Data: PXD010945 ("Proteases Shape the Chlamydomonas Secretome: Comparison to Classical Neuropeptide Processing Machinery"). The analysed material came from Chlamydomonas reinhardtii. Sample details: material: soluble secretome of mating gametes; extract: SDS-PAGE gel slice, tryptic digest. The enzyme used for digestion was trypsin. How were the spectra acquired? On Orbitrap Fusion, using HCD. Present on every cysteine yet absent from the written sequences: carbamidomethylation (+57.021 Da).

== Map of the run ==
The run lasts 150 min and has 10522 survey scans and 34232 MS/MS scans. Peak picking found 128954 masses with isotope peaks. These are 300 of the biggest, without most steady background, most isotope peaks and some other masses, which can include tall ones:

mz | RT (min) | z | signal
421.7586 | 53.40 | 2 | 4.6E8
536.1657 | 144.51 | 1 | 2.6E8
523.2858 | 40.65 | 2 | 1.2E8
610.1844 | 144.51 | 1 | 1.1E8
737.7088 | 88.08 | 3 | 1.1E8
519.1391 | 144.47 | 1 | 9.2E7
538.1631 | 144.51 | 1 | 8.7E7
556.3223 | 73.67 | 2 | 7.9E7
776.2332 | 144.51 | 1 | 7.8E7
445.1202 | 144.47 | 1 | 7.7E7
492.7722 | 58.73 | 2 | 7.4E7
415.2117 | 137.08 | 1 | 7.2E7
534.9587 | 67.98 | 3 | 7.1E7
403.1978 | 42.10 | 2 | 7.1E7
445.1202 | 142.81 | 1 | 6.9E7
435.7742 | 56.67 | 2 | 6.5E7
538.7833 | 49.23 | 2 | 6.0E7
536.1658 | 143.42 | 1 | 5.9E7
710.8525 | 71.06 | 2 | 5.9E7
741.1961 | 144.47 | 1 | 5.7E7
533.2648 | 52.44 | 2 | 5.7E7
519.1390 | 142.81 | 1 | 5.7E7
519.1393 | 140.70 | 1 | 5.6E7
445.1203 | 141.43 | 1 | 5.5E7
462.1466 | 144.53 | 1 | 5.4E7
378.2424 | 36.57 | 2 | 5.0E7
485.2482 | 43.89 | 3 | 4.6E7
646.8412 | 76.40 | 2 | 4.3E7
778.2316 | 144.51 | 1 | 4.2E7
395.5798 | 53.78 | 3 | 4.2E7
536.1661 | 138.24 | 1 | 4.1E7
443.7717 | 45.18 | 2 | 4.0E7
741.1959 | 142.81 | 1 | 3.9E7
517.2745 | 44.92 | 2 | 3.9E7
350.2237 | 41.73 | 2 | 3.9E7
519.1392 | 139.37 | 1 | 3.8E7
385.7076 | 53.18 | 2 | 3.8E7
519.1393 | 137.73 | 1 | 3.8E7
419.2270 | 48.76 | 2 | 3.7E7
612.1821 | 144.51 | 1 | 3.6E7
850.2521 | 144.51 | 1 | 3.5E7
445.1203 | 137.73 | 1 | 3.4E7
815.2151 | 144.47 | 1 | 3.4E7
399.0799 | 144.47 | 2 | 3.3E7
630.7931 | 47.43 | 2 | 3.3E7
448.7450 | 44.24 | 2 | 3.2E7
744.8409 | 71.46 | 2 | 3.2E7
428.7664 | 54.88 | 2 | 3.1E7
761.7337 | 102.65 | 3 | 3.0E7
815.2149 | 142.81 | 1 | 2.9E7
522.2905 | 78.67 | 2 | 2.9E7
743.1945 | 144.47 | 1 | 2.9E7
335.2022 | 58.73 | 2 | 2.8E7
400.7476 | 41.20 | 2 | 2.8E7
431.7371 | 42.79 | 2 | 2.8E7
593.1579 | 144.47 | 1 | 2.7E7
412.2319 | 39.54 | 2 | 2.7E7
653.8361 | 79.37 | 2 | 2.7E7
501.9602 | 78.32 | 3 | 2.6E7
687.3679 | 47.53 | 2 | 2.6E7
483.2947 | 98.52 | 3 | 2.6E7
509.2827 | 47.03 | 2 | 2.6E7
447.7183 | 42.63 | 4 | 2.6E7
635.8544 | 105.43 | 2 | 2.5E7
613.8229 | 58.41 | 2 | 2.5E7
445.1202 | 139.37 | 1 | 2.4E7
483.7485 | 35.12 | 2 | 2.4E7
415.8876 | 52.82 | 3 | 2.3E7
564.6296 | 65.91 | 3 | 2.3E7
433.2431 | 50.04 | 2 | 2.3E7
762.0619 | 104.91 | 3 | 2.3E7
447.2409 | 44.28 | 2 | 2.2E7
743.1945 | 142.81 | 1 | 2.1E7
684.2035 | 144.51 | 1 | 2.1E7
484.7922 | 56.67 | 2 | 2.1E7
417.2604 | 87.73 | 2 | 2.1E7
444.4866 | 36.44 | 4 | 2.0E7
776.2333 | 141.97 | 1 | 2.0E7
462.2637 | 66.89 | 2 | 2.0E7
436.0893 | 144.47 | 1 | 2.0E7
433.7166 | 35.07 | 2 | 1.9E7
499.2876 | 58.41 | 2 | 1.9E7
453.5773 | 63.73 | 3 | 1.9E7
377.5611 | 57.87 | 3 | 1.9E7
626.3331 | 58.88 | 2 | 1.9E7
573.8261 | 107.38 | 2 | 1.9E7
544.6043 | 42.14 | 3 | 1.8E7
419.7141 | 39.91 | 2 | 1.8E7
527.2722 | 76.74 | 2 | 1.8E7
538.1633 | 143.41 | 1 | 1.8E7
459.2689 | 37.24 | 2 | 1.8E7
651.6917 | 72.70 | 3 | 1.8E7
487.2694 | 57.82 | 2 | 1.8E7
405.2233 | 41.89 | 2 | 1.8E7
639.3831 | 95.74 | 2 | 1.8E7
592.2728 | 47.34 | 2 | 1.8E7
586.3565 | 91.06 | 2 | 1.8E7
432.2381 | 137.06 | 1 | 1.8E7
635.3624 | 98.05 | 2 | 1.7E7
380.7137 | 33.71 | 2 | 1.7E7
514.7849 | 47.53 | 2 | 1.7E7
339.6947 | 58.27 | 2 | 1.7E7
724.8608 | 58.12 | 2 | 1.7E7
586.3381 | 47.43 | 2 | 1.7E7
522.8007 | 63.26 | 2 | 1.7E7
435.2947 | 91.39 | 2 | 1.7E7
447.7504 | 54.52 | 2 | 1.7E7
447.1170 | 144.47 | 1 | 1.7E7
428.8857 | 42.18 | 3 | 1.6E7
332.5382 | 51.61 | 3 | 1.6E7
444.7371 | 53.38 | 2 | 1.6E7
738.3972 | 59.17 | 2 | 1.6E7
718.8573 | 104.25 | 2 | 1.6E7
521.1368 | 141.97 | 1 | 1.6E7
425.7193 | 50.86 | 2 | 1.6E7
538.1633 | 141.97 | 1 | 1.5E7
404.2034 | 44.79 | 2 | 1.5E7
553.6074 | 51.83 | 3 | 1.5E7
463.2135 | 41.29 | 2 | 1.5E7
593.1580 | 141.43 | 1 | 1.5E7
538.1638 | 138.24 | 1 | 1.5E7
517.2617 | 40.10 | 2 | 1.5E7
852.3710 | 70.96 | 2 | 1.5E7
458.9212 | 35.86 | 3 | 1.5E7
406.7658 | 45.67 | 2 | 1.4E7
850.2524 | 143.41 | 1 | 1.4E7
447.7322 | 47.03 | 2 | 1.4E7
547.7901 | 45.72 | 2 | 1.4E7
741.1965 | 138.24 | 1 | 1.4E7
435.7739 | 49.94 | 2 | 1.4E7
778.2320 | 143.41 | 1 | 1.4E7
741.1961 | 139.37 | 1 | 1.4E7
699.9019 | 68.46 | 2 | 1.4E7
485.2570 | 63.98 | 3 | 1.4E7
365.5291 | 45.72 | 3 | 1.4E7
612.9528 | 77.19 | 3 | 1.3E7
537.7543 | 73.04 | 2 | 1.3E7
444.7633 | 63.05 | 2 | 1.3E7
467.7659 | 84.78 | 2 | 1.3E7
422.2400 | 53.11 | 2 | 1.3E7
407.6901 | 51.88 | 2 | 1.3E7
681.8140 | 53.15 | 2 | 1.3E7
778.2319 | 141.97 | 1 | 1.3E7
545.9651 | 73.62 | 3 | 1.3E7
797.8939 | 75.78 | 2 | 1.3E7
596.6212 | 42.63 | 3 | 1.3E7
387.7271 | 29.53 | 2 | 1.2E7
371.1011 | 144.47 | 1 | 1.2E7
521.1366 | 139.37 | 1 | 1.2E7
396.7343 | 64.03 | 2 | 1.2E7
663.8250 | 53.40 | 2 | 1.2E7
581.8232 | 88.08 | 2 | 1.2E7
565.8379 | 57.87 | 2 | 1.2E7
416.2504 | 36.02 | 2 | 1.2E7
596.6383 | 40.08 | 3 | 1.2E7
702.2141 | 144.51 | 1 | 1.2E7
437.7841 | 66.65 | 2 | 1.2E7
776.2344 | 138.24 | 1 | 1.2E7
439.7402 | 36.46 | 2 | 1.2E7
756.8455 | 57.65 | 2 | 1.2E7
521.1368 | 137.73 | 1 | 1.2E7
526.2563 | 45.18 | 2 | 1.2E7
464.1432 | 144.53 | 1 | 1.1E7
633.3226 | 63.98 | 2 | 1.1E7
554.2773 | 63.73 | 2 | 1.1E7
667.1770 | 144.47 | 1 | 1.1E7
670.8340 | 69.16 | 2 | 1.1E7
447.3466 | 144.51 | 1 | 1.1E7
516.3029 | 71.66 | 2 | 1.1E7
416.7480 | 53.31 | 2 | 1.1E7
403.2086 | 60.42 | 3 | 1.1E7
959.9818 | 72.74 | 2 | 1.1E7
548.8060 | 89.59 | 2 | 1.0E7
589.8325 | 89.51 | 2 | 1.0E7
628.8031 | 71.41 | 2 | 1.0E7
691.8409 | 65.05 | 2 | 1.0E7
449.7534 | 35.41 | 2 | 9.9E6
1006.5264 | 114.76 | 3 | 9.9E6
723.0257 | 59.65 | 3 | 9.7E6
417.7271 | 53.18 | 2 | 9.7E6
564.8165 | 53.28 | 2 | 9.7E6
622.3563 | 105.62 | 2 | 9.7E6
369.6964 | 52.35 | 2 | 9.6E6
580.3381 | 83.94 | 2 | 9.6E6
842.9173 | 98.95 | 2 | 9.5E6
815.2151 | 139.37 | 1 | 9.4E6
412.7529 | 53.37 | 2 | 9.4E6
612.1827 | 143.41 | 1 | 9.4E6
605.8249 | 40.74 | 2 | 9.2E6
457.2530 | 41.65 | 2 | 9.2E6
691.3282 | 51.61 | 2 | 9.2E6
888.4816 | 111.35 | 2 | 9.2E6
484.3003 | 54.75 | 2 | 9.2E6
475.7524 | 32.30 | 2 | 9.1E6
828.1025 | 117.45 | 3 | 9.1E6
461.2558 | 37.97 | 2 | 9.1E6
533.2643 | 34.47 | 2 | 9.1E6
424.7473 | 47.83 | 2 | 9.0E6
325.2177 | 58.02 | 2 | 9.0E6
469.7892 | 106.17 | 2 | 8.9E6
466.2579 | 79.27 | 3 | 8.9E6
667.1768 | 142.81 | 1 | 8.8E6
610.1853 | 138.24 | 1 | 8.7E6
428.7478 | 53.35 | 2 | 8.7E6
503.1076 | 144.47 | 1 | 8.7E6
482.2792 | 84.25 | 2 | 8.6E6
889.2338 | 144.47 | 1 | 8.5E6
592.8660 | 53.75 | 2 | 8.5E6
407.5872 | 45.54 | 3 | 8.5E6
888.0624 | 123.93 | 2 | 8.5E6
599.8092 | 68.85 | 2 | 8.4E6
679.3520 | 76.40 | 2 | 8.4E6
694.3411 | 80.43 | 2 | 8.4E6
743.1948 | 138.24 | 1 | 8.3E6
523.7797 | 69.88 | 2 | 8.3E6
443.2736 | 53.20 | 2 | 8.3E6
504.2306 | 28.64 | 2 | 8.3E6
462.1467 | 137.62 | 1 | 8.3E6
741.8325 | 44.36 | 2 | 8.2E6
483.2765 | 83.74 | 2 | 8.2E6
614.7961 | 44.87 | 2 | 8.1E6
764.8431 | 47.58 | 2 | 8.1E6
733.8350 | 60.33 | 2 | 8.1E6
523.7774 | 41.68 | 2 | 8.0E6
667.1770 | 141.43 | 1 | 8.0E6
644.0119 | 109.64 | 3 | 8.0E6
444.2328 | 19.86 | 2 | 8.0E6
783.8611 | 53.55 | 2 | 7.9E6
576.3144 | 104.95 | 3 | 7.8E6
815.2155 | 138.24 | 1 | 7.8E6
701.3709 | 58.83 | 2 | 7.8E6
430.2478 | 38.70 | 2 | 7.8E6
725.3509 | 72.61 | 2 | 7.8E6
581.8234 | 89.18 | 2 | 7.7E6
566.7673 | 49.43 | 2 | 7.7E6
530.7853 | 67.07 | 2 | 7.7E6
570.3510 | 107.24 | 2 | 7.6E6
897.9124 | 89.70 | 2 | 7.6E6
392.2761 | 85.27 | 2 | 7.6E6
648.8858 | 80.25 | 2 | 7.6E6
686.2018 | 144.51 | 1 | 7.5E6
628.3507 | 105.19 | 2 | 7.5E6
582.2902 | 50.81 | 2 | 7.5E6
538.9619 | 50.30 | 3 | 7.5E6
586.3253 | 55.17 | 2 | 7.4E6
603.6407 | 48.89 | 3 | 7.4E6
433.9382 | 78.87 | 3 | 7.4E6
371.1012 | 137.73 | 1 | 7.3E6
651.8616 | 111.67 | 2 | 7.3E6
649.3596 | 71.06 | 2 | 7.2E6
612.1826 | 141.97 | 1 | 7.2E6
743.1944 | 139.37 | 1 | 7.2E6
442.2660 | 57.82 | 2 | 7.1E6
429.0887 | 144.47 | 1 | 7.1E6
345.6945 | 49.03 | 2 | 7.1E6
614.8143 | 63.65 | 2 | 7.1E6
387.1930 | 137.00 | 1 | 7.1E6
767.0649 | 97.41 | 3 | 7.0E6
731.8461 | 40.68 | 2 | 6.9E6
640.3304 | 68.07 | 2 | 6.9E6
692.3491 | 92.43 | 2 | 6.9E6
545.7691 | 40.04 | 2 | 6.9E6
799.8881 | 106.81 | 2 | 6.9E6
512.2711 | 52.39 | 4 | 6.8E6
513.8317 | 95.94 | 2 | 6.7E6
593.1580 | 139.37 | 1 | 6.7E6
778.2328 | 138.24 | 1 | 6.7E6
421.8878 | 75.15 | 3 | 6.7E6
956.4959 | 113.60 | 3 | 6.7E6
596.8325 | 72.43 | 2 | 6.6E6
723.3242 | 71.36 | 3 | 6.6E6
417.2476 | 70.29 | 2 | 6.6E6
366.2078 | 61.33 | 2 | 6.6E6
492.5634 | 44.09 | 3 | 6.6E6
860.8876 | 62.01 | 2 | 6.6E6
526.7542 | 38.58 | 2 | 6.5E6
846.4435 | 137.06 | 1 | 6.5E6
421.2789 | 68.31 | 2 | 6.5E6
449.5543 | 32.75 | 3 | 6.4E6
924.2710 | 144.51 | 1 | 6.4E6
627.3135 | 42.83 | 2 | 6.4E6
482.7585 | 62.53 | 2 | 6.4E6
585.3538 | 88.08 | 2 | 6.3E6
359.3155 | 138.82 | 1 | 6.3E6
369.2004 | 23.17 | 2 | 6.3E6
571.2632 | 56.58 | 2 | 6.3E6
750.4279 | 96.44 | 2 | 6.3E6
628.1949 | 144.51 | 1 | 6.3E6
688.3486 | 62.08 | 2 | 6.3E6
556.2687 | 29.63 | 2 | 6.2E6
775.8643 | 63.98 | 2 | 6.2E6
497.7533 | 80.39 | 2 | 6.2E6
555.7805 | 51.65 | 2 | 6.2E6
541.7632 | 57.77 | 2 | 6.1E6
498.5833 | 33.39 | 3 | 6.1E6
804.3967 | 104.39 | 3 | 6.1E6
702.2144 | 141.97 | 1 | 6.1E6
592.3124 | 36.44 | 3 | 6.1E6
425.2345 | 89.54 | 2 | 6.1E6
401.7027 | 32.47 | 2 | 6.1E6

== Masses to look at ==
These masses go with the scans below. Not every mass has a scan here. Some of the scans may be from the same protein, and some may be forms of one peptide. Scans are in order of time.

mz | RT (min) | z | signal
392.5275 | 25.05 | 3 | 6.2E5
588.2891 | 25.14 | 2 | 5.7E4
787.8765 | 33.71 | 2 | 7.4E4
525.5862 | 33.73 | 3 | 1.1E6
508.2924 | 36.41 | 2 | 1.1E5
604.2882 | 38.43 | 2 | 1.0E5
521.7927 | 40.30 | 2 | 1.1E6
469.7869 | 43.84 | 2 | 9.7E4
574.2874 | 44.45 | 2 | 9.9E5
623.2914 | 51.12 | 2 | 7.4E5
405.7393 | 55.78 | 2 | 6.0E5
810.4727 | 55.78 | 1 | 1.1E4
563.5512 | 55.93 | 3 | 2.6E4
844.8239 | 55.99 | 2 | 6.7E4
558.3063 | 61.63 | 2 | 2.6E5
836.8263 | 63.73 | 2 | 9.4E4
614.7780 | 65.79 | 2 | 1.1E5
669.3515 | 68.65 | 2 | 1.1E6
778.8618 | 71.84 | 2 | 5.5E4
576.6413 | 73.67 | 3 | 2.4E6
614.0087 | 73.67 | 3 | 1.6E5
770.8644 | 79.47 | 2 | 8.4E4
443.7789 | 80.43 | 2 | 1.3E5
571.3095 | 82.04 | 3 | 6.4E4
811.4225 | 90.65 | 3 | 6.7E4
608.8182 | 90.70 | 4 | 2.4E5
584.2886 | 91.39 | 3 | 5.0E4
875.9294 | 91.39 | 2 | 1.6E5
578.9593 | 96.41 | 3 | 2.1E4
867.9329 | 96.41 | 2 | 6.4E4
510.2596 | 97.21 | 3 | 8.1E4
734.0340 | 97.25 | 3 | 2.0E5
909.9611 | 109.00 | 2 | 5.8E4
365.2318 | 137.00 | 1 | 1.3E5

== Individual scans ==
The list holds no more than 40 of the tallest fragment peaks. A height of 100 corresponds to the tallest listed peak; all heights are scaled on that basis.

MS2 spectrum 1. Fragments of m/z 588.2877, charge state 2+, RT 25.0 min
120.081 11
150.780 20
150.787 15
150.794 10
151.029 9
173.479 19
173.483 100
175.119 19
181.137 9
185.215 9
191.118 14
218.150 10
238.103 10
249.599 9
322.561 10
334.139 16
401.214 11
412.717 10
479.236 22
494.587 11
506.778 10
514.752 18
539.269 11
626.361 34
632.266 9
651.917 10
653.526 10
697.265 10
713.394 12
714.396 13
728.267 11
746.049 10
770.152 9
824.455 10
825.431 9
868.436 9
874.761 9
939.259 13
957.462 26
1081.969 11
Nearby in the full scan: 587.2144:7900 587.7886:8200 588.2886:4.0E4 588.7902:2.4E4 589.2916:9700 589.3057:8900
Peak assignments:
175.119  y1
401.214  y3
626.361  y5
713.394  y6
957.462  y8
479.236  y8 2+
514.752  y9 2+
334.139  b3
412.717  y7-H2O 2+
191.118  a2
120.081  imm. F
Putative IDs: {"FADESPKPER": "almost certain, 99%"}

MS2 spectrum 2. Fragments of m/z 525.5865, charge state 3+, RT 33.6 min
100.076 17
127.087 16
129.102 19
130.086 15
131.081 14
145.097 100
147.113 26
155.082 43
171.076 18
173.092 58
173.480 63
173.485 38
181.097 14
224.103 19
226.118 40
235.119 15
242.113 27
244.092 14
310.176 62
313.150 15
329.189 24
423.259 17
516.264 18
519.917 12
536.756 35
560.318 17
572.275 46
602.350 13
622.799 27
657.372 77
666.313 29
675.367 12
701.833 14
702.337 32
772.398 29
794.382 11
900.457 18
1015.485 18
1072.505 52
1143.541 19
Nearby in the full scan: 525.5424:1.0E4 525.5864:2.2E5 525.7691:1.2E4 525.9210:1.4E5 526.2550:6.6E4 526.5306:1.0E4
Peak assignments:
147.113  y1
310.176  y2
423.259  y3
560.318  y4
657.372  y5
329.189  y5 2+
772.398  y6
900.457  y7
1015.485  y8
1072.505  y9
536.756  y9 2+
1143.541  y10
572.275  y10 2+
622.799  y11 2+
666.313  y12 2+
701.833  y13 2+
173.092  b2
129.102  y1-H2O
130.086  y1-NH3
155.082  b2-H2O
226.118  b3-H2O
313.150  b4-H2O
145.097  a2
235.119  PH internal
244.092  DQ internal
Putative IDs: {"ATASTAGDQDPHIYK": "almost certain, 99%"}

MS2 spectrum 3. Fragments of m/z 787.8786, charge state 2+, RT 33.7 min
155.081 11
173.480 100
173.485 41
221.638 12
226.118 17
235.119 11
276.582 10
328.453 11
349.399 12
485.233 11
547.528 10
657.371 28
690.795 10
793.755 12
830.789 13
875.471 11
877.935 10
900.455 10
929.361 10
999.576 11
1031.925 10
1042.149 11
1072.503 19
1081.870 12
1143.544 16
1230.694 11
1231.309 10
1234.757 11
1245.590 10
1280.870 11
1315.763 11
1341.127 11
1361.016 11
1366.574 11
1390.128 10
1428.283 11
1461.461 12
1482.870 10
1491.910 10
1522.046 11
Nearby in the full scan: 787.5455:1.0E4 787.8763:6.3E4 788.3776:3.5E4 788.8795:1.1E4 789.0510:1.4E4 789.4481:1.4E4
The same neutral mass as scan 2, in a different charge state and at about the same time. The peaks in common include that scan's y5, y7, y9 and y10.
Peak assignments:
657.371  y5
900.455  y7
1072.503  y9
1143.544  y10
155.081  b2-H2O
226.118  b3-H2O
485.233  b6-H2O
Putative IDs: {"ATASTAGDQDPHIYK": "highly likely, 90%"}

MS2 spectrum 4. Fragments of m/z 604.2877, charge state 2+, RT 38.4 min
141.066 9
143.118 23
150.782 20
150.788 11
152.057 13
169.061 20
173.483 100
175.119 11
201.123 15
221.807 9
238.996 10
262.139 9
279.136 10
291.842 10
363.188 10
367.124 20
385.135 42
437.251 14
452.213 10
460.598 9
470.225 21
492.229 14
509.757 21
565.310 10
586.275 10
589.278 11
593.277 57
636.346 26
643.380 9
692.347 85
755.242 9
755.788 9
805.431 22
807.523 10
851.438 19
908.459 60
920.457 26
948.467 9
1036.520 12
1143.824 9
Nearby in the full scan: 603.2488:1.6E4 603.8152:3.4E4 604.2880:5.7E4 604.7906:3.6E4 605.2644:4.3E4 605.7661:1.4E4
Peak assignments:
262.139  y2
363.188  y3
492.229  y4
593.277  y5
692.347  y6
805.431  y7
920.457  y8
169.061  b2-H2O
385.135  b4-H2O
Putative IDs: {"EGTDIVTETDK": "almost certain, 99%"}
Probably co-isolated: GLQGSQAQYVR, 2+, precursor 603.82. Ions: y1 175.119, y3 437.251, y4 565.310, y5 636.346, y7 851.438, y8 908.459, y9 1036.520

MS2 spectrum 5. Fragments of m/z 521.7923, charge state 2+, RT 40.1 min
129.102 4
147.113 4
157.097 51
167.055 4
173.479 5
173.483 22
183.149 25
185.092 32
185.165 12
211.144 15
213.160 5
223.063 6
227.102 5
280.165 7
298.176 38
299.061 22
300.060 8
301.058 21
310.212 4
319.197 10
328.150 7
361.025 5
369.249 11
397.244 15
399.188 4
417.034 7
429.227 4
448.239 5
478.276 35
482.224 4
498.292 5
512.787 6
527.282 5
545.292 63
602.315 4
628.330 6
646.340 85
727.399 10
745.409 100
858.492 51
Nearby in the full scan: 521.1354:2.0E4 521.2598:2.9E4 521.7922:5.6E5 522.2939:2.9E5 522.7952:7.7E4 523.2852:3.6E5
Peak assignments:
147.113  y1
319.197  y3
448.239  y4
545.292  y5
646.340  y6
745.409  y7
858.492  y8
478.276  y9 2+
185.092  b2
298.176  b3
397.244  b4
498.292  b5
129.102  y1-H2O
527.282  y5-H2O
628.330  y6-H2O
727.399  y7-H2O
280.165  b3-H2O
157.097  a2
369.249  a4
512.787  parent-H2O 2+
183.149  PI-CO internal
185.165  IV-CO internal
211.144  PI internal
213.160  IV internal
227.102  PE internal
310.212  PIV internal
328.150  TPE internal
399.188  PETA internal
Putative IDs: {"SPIVTPETAK": "almost certain, 99%"}

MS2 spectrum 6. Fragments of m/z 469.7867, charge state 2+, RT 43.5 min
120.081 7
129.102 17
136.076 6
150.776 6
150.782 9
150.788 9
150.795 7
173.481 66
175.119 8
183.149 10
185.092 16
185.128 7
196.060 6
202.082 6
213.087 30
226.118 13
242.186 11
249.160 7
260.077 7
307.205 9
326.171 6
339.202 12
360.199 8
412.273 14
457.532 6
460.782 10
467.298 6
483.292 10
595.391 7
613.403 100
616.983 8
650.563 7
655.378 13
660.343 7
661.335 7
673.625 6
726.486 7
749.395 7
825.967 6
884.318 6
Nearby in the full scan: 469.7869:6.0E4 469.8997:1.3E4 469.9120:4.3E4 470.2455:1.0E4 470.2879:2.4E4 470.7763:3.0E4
Peak assignments:
613.403  y5
307.205  y5 2+
726.486  y6
412.273  y7 2+
213.087  b2
326.171  b3
129.102  y1-H2O
185.092  a2
460.782  parent-H2O 2+
339.202  IPQ internal
467.298  PQLK internal
Putative IDs: {"DPIPQLKK": "highly likely, 90%"}

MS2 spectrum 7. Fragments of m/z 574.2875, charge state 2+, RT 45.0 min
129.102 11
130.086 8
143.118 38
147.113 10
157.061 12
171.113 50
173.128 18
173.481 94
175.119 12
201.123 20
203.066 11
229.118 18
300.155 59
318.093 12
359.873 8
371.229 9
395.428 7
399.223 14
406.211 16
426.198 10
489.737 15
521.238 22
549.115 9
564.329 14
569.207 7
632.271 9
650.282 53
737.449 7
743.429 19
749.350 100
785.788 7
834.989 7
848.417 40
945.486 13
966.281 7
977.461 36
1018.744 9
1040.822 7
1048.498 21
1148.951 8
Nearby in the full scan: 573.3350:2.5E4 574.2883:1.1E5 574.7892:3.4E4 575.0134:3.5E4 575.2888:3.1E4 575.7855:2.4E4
Peak assignments:
147.113  y1
406.211  y3
521.238  y4
650.282  y5
749.350  y6
848.417  y7
977.461  y8
1048.498  y9
171.113  b2
300.155  b3
399.223  b4
129.102  y1-H2O
130.086  y1-NH3
632.271  y5-H2O
143.118  a2
371.229  a4
201.123  EV-CO internal
229.118  EV internal
Putative IDs: {"VAEVVEDCVK": "almost certain, 99%"}

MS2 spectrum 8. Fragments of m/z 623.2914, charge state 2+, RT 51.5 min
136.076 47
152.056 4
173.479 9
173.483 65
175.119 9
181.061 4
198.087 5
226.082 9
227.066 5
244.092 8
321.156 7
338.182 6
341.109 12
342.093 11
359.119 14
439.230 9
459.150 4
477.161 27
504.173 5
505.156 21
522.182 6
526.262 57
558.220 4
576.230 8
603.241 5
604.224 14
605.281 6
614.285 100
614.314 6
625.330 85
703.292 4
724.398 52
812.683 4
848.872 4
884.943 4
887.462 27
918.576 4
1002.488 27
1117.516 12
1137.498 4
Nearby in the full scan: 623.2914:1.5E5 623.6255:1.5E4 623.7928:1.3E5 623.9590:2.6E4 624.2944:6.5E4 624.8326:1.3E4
Peak assignments:
175.119  y1
338.182  y2
439.230  y3
526.262  y4
625.330  y5
724.398  y6
887.462  y7
1002.488  y8
1117.516  y9
244.092  b2
359.119  b3
522.182  b4
321.156  y2-NH3
226.082  b2-H2O
227.066  b2-NH3
341.109  b3-H2O
342.093  b3-NH3
504.173  b4-H2O
505.156  b4-NH3
603.241  b5-H2O
604.224  b5-NH3
703.292  b6-NH3
614.285  parent-H2O 2+
136.076  imm. Y
Putative IDs: {"QDDYVVSTYR": "almost certain, 99%"}

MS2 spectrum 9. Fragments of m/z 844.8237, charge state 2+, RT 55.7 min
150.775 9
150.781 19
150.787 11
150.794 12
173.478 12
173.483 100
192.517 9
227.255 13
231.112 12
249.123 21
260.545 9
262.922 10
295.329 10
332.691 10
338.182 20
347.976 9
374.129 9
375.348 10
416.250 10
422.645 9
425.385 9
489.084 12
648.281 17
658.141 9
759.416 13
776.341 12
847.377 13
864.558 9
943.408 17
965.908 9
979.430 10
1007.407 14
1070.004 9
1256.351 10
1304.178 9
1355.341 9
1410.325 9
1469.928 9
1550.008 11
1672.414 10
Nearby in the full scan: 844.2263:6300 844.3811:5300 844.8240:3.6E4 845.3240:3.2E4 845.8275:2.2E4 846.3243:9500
Peak assignments:
338.182  y2
648.281  y4
776.341  y5
847.377  y6
1007.407  y7
943.408  y7-CH4SO
249.123  a2
Putative IDs: {"EFEEM(ox)CAQM(ox)YYR": "highly likely, 90%"}

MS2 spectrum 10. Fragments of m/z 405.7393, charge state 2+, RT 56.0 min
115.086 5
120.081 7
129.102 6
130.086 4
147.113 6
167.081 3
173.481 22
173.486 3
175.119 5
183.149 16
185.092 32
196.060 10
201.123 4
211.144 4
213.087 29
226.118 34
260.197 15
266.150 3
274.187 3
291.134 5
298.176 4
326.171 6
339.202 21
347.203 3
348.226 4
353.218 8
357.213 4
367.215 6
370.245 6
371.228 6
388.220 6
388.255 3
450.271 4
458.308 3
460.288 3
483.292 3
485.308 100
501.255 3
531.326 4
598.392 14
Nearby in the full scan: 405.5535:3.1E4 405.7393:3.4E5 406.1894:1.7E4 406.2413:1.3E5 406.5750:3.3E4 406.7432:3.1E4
Compared with scan 6, the neutral mass is about 128.09 Da lighter. Recurring here: that scan's b2 and b3. Shifted by that mass, divided by the ion's charge: that scan's y5 to 485.308 (y4 here), y6 to 598.392 (y5 here), y7 2+ to 348.226 (y6 2+ here).
Peak assignments:
147.113  y1
260.197  y2
388.255  y3
485.308  y4
598.392  y5
348.226  y6 2+
213.087  b2
326.171  b3
129.102  y1-H2O
130.086  y1-NH3
370.245  y3-H2O
371.228  y3-NH3
185.092  a2
298.176  a3
183.149  PI-CO internal
211.144  PI internal
226.118  PQ internal
339.202  IPQ internal
Putative IDs: {"DPIPQLK": "almost certain, 99%"}

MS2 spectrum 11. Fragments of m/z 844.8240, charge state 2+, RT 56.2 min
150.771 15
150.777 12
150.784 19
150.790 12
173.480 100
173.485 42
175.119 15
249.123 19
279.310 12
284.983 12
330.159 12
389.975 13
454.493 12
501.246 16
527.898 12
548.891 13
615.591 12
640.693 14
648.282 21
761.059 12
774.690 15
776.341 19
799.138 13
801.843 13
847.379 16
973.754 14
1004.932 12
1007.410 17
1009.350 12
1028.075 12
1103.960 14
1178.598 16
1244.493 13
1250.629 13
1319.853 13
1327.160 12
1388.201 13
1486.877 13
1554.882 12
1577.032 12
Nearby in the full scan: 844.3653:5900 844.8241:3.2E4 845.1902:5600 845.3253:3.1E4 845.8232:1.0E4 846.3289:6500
Same precursor as scan 9. Recurring here: scan 9's y4, y5, y6 and y7.
Peak assignments:
175.119  y1
501.246  y3
648.282  y4
776.341  y5
847.379  y6
1007.410  y7
249.123  a2
Putative IDs: {"EFEEM(ox)CAQM(ox)YYR": "almost certain, 99%"}

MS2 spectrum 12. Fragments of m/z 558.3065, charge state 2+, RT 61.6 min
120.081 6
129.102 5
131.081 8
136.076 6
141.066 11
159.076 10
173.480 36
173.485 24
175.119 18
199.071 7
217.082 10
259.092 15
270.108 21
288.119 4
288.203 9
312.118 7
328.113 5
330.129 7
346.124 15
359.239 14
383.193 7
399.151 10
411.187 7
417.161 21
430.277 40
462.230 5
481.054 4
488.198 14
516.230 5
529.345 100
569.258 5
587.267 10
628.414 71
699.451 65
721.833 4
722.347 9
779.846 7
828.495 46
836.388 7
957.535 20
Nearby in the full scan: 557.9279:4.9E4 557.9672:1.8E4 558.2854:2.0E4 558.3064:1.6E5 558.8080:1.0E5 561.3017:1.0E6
Peak assignments:
175.119  y1
288.203  y2
359.239  y3
430.277  y4
529.345  y5
628.414  y6
699.451  y7
828.495  y8
957.535  y9
159.076  b2
288.119  b3
417.161  b4
488.198  b5
587.267  b6
141.066  b2-H2O
270.108  b3-H2O
399.151  b4-H2O
569.258  b6-H2O
131.081  a2
199.071  SE-H2O internal
217.082  SE internal
259.092  EE internal
312.118  EEA-H2O internal
328.113  SEE-H2O internal
330.129  EEA internal
346.124  SEE internal
Putative IDs: {"ASEEAVVAAIR": "almost certain, 99%"}

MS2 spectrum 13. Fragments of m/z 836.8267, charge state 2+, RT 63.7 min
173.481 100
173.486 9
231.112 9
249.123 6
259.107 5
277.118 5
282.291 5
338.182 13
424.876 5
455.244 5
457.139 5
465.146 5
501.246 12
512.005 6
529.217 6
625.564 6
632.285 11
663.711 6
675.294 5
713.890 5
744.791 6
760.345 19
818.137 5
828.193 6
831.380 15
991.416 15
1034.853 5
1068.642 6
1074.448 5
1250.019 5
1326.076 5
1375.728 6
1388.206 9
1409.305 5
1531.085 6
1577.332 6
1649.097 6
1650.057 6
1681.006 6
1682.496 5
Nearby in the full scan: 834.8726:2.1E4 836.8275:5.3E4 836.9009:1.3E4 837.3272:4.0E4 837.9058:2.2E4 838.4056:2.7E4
Against scan 9, this peptide measures about 15.99 Da lighter. The peaks in common include scan 9's y2. Moved by the same mass: scan 9's y4 to 632.285, y5 to 760.345, y6 to 831.380, y7 to 991.416.
Peak assignments:
338.182  y2
501.246  y3
632.285  y4
760.345  y5
831.380  y6
991.416  y7
277.118  b2
1074.448  y8-CH4SO
259.107  b2-H2O
249.123  a2
Putative IDs: {"EFEEM(ox)CAQMYYR": "almost certain, 99%"}

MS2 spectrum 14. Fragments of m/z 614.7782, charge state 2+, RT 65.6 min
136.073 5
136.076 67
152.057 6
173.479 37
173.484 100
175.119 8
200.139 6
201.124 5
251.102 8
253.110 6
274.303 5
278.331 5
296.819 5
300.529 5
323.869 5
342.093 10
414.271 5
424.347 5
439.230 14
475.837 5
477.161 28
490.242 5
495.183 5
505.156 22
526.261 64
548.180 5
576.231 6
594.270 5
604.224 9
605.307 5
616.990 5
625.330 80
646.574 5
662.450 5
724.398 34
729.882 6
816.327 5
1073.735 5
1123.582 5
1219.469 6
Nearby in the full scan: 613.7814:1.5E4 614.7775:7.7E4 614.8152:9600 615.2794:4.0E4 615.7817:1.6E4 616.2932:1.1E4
Relative to scan 8, the neutral mass is about 17.03 Da lighter. The peaks in common include that scan's y1, y3, y4, y5 and y6. Shifted by that mass: that scan's b3 to 342.093, b4 to 505.156.
Peak assignments:
175.119  y1
439.230  y3
526.261  y4
625.330  y5
724.398  y6
342.093  b3
505.156  b4
604.224  b5
477.161  a4
576.231  a5
136.076  imm. Y
Putative IDs: {"(pyro)-QDDYVVSTYR": "almost certain, 99%"}

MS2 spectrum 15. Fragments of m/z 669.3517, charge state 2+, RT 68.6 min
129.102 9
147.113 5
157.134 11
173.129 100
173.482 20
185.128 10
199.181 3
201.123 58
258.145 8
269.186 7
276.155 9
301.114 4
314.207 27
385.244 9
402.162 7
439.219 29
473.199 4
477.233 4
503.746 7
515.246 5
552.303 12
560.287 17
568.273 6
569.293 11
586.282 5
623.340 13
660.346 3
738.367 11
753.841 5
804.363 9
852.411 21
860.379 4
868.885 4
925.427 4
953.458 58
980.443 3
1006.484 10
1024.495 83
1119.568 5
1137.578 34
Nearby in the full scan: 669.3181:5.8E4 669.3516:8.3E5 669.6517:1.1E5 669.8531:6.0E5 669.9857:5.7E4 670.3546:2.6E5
Peak assignments:
147.113  y1
276.155  y2
439.219  y3
552.303  y4
623.340  y5
738.367  y6
852.411  y7
953.458  y8
477.233  y8 2+
1024.495  y9
1137.578  y10
569.293  y10 2+
201.123  b2
314.207  b3
385.244  b4
129.102  y1-H2O
258.145  y2-H2O
1006.484  y9-H2O
503.746  y9-H2O 2+
1119.568  y10-H2O
560.287  y10-H2O 2+
173.129  a2
660.346  parent-H2O 2+
157.134  IA-CO internal
185.128  IA internal
301.114  NDA internal
402.162  ATND internal
Putative IDs: {"SLIATNDALYEK": "almost certain, 99%"}

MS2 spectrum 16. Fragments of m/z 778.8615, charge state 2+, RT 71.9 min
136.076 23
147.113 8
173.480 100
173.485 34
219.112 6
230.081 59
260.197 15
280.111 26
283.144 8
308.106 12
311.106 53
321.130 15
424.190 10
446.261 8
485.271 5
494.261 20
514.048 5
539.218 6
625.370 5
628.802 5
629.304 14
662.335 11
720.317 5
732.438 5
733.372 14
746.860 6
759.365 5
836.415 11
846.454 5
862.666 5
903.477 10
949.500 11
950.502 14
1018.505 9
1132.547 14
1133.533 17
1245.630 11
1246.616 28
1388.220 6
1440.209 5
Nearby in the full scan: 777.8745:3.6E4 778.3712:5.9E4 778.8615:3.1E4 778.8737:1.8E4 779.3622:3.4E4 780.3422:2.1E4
Peak assignments:
147.113  y1
260.197  y2
446.261  y4
662.335  y6
733.372  y7
846.454  y8
903.477  y9
1018.505  y10
1133.533  y11
1246.616  y12
311.106  b2
424.190  b3
539.218  b4
746.860  parent-CH4SO 2+
136.076  imm. Y
Putative IDs: {"YM(ox)IDN(deam)GLASEADIK": "almost certain, 99%"}

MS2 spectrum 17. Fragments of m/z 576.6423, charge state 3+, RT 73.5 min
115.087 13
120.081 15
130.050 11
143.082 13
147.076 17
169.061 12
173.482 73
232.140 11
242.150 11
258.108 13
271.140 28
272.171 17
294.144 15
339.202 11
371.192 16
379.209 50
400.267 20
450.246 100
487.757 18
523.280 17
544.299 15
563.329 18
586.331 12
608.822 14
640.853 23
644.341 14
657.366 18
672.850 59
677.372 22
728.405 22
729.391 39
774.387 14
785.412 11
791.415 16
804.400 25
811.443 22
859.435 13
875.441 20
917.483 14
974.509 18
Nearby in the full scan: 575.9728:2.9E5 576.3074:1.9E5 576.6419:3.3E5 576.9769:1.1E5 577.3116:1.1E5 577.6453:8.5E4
Peak assignments:
272.171  y2
400.267  y3
586.331  y5
657.366  y6
728.405  y7
875.441  y8
974.509  y9
487.757  y9 2+
544.299  y10 2+
608.822  y11 2+
644.341  y12 2+
672.850  y13 2+
729.391  y14 2+
143.082  b2
271.140  b3
811.443  y8-CH4SO
640.853  y13-CH4SO 2+
115.087  a2
242.150  LGA internal
258.108  GAE internal
371.192  LGAE internal
Putative IDs: {"AAQLGAEIVM(ox)AAADKPR": "almost certain, 99%"}
Probably co-isolated: EGVVQHATINNLAFGR, 3+, precursor 575.97. Ions: y2 232.140, y3 379.209, y4 450.246, y5 563.329, y6 677.372, y7 791.415

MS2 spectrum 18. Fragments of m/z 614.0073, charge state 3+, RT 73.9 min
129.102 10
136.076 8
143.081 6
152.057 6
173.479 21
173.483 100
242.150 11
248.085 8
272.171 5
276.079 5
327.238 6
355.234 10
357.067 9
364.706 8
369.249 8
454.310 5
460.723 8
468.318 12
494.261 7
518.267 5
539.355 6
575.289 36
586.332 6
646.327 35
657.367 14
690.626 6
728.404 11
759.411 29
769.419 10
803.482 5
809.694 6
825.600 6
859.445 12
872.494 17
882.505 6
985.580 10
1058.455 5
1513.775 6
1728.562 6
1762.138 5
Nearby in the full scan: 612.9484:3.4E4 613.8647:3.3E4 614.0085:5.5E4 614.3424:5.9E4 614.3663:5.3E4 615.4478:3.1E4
Against scan 17, the neutral mass is about 112.10 Da heavier. The peaks in common include that scan's y2, y5, y6 and y7.
Peak assignments:
272.171  y2
586.332  y5
657.367  y6
728.404  y7
364.706  y7 2+
859.445  y8
769.419  b8
882.505  b9
Putative IDs: {"KAAQLGAEIVMAAADKPR": "highly likely, 90%"}

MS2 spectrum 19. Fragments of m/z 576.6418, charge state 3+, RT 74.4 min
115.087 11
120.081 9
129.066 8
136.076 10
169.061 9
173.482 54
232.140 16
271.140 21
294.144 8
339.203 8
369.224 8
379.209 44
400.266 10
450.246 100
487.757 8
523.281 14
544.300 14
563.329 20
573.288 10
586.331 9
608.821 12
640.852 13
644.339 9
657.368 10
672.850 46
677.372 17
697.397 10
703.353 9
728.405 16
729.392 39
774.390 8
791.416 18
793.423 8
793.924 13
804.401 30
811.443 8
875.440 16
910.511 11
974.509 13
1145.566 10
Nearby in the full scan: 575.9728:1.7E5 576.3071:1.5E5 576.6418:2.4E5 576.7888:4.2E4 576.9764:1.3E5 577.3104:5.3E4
Same precursor as scan 17. Recurring here: scan 17's y8, y9, y9 2+, y10 2+, y11 2+, y12 2+, y13 2+ and y14 2+.
Peak assignments:
400.266  y3
586.331  y5
657.368  y6
728.405  y7
875.440  y8
974.509  y9
487.757  y9 2+
544.300  y10 2+
608.821  y11 2+
644.339  y12 2+
672.850  y13 2+
729.392  y14 2+
793.423  y15 2+
271.140  b3
811.443  y8-CH4SO
910.511  y9-CH4SO
640.852  y13-CH4SO 2+
697.397  y14-CH4SO 2+
115.087  a2
793.924  y15 2+ 13C
Putative IDs: {"AAQLGAEIVM(ox)AAADKPR": "almost certain, 99%"}
Probably co-isolated: EGVVQHATINNLAFGR, 3+, precursor 575.97. Ions: y2 232.140, y3 379.209, y4 450.246, y5 563.329, y6 677.372, y7 791.416

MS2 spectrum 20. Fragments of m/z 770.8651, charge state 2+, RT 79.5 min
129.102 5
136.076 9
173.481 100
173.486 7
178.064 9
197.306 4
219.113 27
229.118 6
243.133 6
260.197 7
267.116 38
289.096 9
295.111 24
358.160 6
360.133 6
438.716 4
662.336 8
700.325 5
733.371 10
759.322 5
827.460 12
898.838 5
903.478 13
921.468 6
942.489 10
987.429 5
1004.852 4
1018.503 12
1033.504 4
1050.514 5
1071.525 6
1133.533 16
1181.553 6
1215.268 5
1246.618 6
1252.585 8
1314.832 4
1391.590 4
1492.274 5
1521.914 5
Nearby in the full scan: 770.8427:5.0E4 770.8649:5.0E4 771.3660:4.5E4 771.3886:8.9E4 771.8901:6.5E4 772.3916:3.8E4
Relative to scan 16, the neutral mass is about 15.99 Da lighter. The peaks in common include scan 16's y2, y6, y7, y9, y10, y11 and y12. Shifted by that mass: scan 16's b2 to 295.111.
Peak assignments:
260.197  y2
662.336  y6
733.371  y7
903.478  y9
1018.503  y10
1133.533  y11
1246.618  y12
295.111  b2
129.102  y1-H2O
267.116  a2
136.076  imm. Y
Putative IDs: {"YMIDN(deam)GLASEADIK": "almost certain, 99%"}

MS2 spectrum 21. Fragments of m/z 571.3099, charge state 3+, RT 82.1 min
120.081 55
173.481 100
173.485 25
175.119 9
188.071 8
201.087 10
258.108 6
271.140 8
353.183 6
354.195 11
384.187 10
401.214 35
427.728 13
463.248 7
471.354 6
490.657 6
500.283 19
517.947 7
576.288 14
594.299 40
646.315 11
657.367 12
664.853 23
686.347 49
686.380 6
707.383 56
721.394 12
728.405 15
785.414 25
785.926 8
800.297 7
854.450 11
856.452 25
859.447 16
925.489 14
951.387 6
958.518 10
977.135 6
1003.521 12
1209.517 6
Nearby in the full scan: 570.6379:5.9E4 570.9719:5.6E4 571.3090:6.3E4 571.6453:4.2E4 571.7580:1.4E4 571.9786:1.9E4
Relative to scan 19, this peptide measures about 16.00 Da lighter. The peaks in common include scan 19's b3, y6 and y7. Shifted by that mass, divided by the ion's charge: scan 19's y8 to 859.447, y9 to 958.518, y13 2+ to 664.853, y14 2+ to 721.394.
Peak assignments:
175.119  y1
657.367  y6
728.405  y7
859.447  y8
958.518  y9
664.853  y13 2+
721.394  y14 2+
271.140  b3
Putative IDs: {"AAQLGAEIVMAAADKPR": "almost certain, 99%"}

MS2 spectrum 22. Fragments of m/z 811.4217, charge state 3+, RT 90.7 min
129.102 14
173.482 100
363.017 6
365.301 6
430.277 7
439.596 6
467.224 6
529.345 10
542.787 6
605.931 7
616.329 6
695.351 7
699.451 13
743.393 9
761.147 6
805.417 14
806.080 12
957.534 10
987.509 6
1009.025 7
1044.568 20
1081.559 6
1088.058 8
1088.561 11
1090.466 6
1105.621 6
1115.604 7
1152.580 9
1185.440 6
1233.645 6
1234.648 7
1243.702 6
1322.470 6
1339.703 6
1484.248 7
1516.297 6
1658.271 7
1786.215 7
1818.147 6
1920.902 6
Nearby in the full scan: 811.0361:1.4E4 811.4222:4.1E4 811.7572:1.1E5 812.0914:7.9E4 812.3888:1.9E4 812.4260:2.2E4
Against scan 12, the neutral mass is about 1316.64 Da heavier. The peaks in common include that scan's y4, y5, y7 and y9.
Peak assignments:
430.277  y4
529.345  y5
699.451  y7
957.534  y9
1044.568  y10
1115.604  y11
1243.702  y12
1009.025  y19 2+
1088.058  y21 2+
1152.580  y22 2+
743.393  b7
805.417  parent-H2O 3+
1088.561  y21 2+ 13C
Putative IDs: {"KEGTDIVTETDKASEEAVVAAIR": "almost certain, 99%"}

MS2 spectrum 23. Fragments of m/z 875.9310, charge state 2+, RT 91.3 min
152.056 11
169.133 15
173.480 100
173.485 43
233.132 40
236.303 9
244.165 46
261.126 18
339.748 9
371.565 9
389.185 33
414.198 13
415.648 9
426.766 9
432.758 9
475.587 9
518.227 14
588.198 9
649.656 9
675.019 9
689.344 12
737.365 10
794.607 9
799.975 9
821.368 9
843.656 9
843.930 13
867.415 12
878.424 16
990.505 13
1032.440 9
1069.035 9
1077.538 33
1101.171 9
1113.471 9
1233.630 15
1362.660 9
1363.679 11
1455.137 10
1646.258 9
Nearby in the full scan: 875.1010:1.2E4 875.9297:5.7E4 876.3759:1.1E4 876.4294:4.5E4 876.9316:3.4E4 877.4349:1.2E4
Peak assignments:
244.165  y2
689.344  y5
990.505  y8
1077.538  y9
1233.630  y11
1362.660  y12
261.126  b2
389.185  b3
518.227  b4
233.132  a2
843.930  parent-CH4SO 2+
867.415  parent-NH3 2+
414.198  QEGV internal
Putative IDs: {"M(ox)LQEGVSLSTWCVPK": "almost certain, 99%"}

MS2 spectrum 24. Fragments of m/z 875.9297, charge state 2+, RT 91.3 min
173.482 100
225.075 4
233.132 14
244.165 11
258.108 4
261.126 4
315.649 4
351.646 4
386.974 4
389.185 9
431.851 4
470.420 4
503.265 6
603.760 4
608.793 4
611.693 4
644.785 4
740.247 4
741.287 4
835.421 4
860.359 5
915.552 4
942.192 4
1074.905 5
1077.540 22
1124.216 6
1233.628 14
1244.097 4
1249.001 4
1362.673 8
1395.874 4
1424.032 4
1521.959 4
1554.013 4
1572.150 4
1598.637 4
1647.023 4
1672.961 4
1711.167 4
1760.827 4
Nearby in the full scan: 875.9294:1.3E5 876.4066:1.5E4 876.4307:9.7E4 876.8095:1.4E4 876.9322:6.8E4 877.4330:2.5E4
The same precursor as scan 23 and at about the same time. Recurring here: that scan's b2, b3, y2, y9, y11 and y12.
Peak assignments:
244.165  y2
503.265  y4
1077.540  y9
1233.628  y11
1362.673  y12
261.126  b2
389.185  b3
233.132  a2
Putative IDs: {"M(ox)LQEGVSLSTWCVPK": "highly likely, 90%"}

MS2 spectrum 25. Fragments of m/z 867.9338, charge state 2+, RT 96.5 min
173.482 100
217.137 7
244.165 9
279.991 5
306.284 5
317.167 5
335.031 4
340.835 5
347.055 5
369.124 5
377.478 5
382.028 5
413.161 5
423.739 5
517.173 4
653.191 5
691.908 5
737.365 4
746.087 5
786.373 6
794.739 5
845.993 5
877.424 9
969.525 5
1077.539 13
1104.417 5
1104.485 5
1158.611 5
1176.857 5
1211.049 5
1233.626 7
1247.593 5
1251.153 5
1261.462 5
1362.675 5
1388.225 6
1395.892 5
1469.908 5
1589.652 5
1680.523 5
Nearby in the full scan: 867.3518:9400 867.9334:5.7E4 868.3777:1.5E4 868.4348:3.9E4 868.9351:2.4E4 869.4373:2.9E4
Compared with scan 24, this peptide measures about 15.99 Da lighter. Shared peaks include that scan's y2, y9, y11 and y12.
Peak assignments:
244.165  y2
877.424  y7
1077.539  y9
1233.626  y11
1362.675  y12
217.137  a2
Putative IDs: {"MLQEGVSLSTWCVPK": "highly likely, 90%"}

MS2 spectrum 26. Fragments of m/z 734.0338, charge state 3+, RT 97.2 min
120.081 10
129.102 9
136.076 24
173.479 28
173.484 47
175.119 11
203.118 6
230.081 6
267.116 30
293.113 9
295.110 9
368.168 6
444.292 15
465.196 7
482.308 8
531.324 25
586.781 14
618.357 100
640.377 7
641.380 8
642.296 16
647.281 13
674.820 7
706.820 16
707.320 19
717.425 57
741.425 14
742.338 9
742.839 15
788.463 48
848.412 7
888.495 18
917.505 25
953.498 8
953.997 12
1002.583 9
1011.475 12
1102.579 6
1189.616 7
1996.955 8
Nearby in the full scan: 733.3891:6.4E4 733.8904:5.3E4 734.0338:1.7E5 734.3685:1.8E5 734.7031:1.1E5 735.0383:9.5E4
Peak assignments:
175.119  y1
444.292  y4
531.324  y5
618.357  y6
717.425  y7
788.463  y8
917.505  y9
1102.579  y11
1189.616  y12
953.498  y18 2+
295.110  b2
368.168  b6 2+
848.412  b7
1011.475  b8
642.296  b11 2+
706.820  b12 2+
742.338  b13 2+
267.116  a2
120.081  imm. F
136.076  imm. Y
707.320  b12 2+ 13C
742.839  b13 2+ 13C
953.997  y18 2+ 13C
Putative IDs: {"M(ox)FGFVHLYSGQEAVSSGVIR": "almost certain, 99%"}
Probably co-isolated: TAYELFTGTPLPR, 2+, precursor 733.39. Ions: b4 465.196, y4 482.308, y6 640.377, y7 741.425, y8 888.495

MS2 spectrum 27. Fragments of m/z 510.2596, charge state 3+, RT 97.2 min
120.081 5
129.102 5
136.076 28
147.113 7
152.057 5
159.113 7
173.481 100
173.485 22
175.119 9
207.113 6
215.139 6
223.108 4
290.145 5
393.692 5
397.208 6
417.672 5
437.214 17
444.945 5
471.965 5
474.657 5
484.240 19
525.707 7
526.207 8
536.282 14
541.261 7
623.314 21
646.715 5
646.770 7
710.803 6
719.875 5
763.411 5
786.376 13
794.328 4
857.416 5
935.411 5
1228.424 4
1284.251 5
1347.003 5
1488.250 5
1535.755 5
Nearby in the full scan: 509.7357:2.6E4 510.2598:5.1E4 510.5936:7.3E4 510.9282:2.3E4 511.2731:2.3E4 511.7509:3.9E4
Peak assignments:
175.119  y1
290.145  y2
437.214  y3
536.282  y4
623.314  y5
786.376  y6
393.692  y6 2+
857.416  y7
215.139  b2
484.240  b5-H2O
541.261  b6-H2O
120.081  imm. F
136.076  imm. Y
Putative IDs: {"LTTADGLAYSVFDR": "almost certain, 99%"}

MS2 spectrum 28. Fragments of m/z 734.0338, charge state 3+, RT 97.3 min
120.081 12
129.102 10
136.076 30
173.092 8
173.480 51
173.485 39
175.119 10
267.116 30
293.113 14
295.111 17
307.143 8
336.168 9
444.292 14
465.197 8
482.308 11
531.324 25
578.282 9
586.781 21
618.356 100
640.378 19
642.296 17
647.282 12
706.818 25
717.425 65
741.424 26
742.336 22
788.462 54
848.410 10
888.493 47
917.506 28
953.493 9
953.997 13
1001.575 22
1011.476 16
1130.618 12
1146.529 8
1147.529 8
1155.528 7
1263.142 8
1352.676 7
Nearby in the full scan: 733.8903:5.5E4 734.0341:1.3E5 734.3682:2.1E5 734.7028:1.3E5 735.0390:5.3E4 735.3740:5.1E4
Same precursor as scan 26 and at about the same time. Recurring here: scan 26's y1, y4, y5, y6, y7, y8, y9 and y18 2+.
Peak assignments:
175.119  y1
444.292  y4
531.324  y5
618.356  y6
717.425  y7
788.462  y8
917.506  y9
1352.676  y13
953.493  y18 2+
295.111  b2
848.410  b7
1011.476  b8
1155.528  b10
642.296  b11 2+
706.818  b12 2+
742.336  b13 2+
267.116  a2
120.081  imm. F
136.076  imm. Y
953.997  y18 2+ 13C
Putative IDs: {"M(ox)FGFVHLYSGQEAVSSGVIR": "almost certain, 99%"}
Probably co-isolated: TAYELFTGTPLPR, 2+, precursor 733.39. Ions: b2 173.092, b4 465.197, y4 482.308, b5 578.282, y6 640.378, y7 741.424, y8 888.493, y9 1001.575, y10 1130.618

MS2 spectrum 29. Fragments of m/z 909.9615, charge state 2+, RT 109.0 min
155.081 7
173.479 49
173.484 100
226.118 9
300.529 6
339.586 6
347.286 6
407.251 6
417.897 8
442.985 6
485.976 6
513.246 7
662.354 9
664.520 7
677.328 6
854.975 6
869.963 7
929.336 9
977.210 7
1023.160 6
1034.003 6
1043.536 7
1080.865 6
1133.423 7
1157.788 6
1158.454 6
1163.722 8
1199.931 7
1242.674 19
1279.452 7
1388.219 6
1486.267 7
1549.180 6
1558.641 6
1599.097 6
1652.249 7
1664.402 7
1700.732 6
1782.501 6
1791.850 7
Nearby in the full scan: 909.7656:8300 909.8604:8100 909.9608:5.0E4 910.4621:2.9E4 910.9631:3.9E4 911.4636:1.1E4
Peak assignments:
662.354  y6
1242.674  y12
155.081  b2
226.118  b3
513.246  b6-CH4SO
Putative IDs: {"GPAFGM(ox)PGVLVDGMDVLK": "about even, 60%"}

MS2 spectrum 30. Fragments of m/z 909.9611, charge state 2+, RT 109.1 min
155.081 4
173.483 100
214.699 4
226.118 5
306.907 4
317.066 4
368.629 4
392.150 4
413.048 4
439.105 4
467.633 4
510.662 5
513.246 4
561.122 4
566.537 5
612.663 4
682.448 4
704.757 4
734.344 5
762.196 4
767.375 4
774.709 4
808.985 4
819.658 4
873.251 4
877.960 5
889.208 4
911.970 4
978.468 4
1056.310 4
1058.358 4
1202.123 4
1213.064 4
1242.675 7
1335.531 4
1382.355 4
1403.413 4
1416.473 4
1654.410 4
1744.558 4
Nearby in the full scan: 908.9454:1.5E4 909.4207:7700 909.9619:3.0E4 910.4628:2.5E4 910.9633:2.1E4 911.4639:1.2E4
Peak assignments:
1242.675  y12
155.081  b2
226.118  b3
513.246  b6-CH4SO
877.960  parent-CH4SO 2+
Putative IDs: {"GPAFGM(ox)PGVLVDGMDVLK": "about even, 60%"}

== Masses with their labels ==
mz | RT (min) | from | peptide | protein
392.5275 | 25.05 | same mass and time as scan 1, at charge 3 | FADESPKPER | Pyruvate dehydrogenase E1 component subunit alpha (A0A2K3E272)
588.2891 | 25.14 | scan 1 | FADESPKPER | Pyruvate dehydrogenase E1 component subunit alpha (A0A2K3E272)
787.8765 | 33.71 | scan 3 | ATASTAGDQDPHIYK | Pyruvate dehydrogenase E1 component subunit alpha (A0A2K3E272)
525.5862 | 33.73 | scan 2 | ATASTAGDQDPHIYK | Pyruvate dehydrogenase E1 component subunit alpha (A0A2K3E272)
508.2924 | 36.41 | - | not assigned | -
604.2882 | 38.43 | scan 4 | EGTDIVTETDK | Inositol-1-monophosphatase (A8I8K4)
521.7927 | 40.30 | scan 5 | SPIVTPETAK | Pyruvate dehydrogenase E1 component subunit alpha (A0A2K3E272)
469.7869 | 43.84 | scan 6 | DPIPQLKK | Pyruvate dehydrogenase E1 component subunit alpha (A0A2K3E272)
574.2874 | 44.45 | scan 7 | VAEVVEDCVK | Pyruvate dehydrogenase E1 component subunit alpha (A0A2K3E272)
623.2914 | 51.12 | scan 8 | QDDYVVSTYR | Pyruvate dehydrogenase E1 component subunit alpha (A0A2K3E272)
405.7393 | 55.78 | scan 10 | DPIPQLK | Pyruvate dehydrogenase E1 component subunit alpha (A0A2K3E272)
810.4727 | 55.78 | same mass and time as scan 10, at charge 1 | DPIPQLK | Pyruvate dehydrogenase E1 component subunit alpha (A0A2K3E272)
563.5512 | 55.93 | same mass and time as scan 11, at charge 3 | EFEEM(ox)CAQM(ox)YYR | Pyruvate dehydrogenase E1 component subunit alpha (A0A2K3E272)
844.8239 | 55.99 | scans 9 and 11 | EFEEM(ox)CAQM(ox)YYR | Pyruvate dehydrogenase E1 component subunit alpha (A0A2K3E272)
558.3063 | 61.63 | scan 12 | ASEEAVVAAIR | Inositol-1-monophosphatase (A8I8K4)
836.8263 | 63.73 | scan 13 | EFEEM(ox)CAQMYYR | Pyruvate dehydrogenase E1 component subunit alpha (A0A2K3E272)
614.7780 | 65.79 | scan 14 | (pyro)-QDDYVVSTYR | Pyruvate dehydrogenase E1 component subunit alpha (A0A2K3E272)
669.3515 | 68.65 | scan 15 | SLIATNDALYEK | Inositol-1-monophosphatase (A8I8K4)
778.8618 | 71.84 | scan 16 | YM(ox)IDN(deam)GLASEADIK | Pyruvate dehydrogenase E1 component subunit alpha (A0A2K3E272)
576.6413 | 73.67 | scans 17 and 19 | AAQLGAEIVM(ox)AAADKPR | Inositol-1-monophosphatase (A8I8K4)
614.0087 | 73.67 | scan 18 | KAAQLGAEIVMAAADKPR | Inositol-1-monophosphatase (A8I8K4)
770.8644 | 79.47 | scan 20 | YMIDN(deam)GLASEADIK | Pyruvate dehydrogenase E1 component subunit alpha (A0A2K3E272)
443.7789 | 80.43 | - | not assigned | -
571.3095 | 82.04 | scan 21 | AAQLGAEIVMAAADKPR | Inositol-1-monophosphatase (A8I8K4)
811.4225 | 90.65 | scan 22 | KEGTDIVTETDKASEEAVVAAIR | Inositol-1-monophosphatase (A8I8K4)
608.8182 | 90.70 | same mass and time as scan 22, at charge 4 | KEGTDIVTETDKASEEAVVAAIR | Inositol-1-monophosphatase (A8I8K4)
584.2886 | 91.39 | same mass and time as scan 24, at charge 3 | M(ox)LQEGVSLSTWCVPK | Inositol-1-monophosphatase (A8I8K4)
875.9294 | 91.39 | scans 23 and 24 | M(ox)LQEGVSLSTWCVPK | Inositol-1-monophosphatase (A8I8K4)
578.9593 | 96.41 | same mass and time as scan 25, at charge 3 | MLQEGVSLSTWCVPK | Inositol-1-monophosphatase (A8I8K4)
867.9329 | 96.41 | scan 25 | MLQEGVSLSTWCVPK | Inositol-1-monophosphatase (A8I8K4)
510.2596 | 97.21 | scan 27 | LTTADGLAYSVFDR | Inositol-1-monophosphatase (A8I8K4)
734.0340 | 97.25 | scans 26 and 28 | M(ox)FGFVHLYSGQEAVSSGVIR | Pyruvate dehydrogenase E1 component subunit alpha (A0A2K3E272)
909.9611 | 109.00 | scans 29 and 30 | GPAFGM(ox)PGVLVDGMDVLK (uncertain) | Pyruvate dehydrogenase E1 component subunit alpha (A0A2K3E272), if the peptide is right
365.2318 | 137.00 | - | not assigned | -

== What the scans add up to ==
- Scans 1, 2, 3, 5, 6, 7, 8, 9, 10, 11, 13, 14, 16, 20, 26 and 28: 10 peptides of Pyruvate dehydrogenase E1 component subunit alpha (CHLRE_02g099850v5, A0A2K3E272). These scans cover residues 106-115, 126-137, 140-159, 163-172, 298-312, 383-404 and 410-429 of its 466 residues. Scans 29 and 30 may belong here too.
- Scans 4, 12, 15, 17, 18, 19, 21, 22, 23, 24, 25 and 27: 8 peptides of Inositol-1-monophosphatase (CHLRE_02g085900v5, A8I8K4). These scans cover residues 46-63, 68-90, 266-291 and 303-317 of its 329 residues.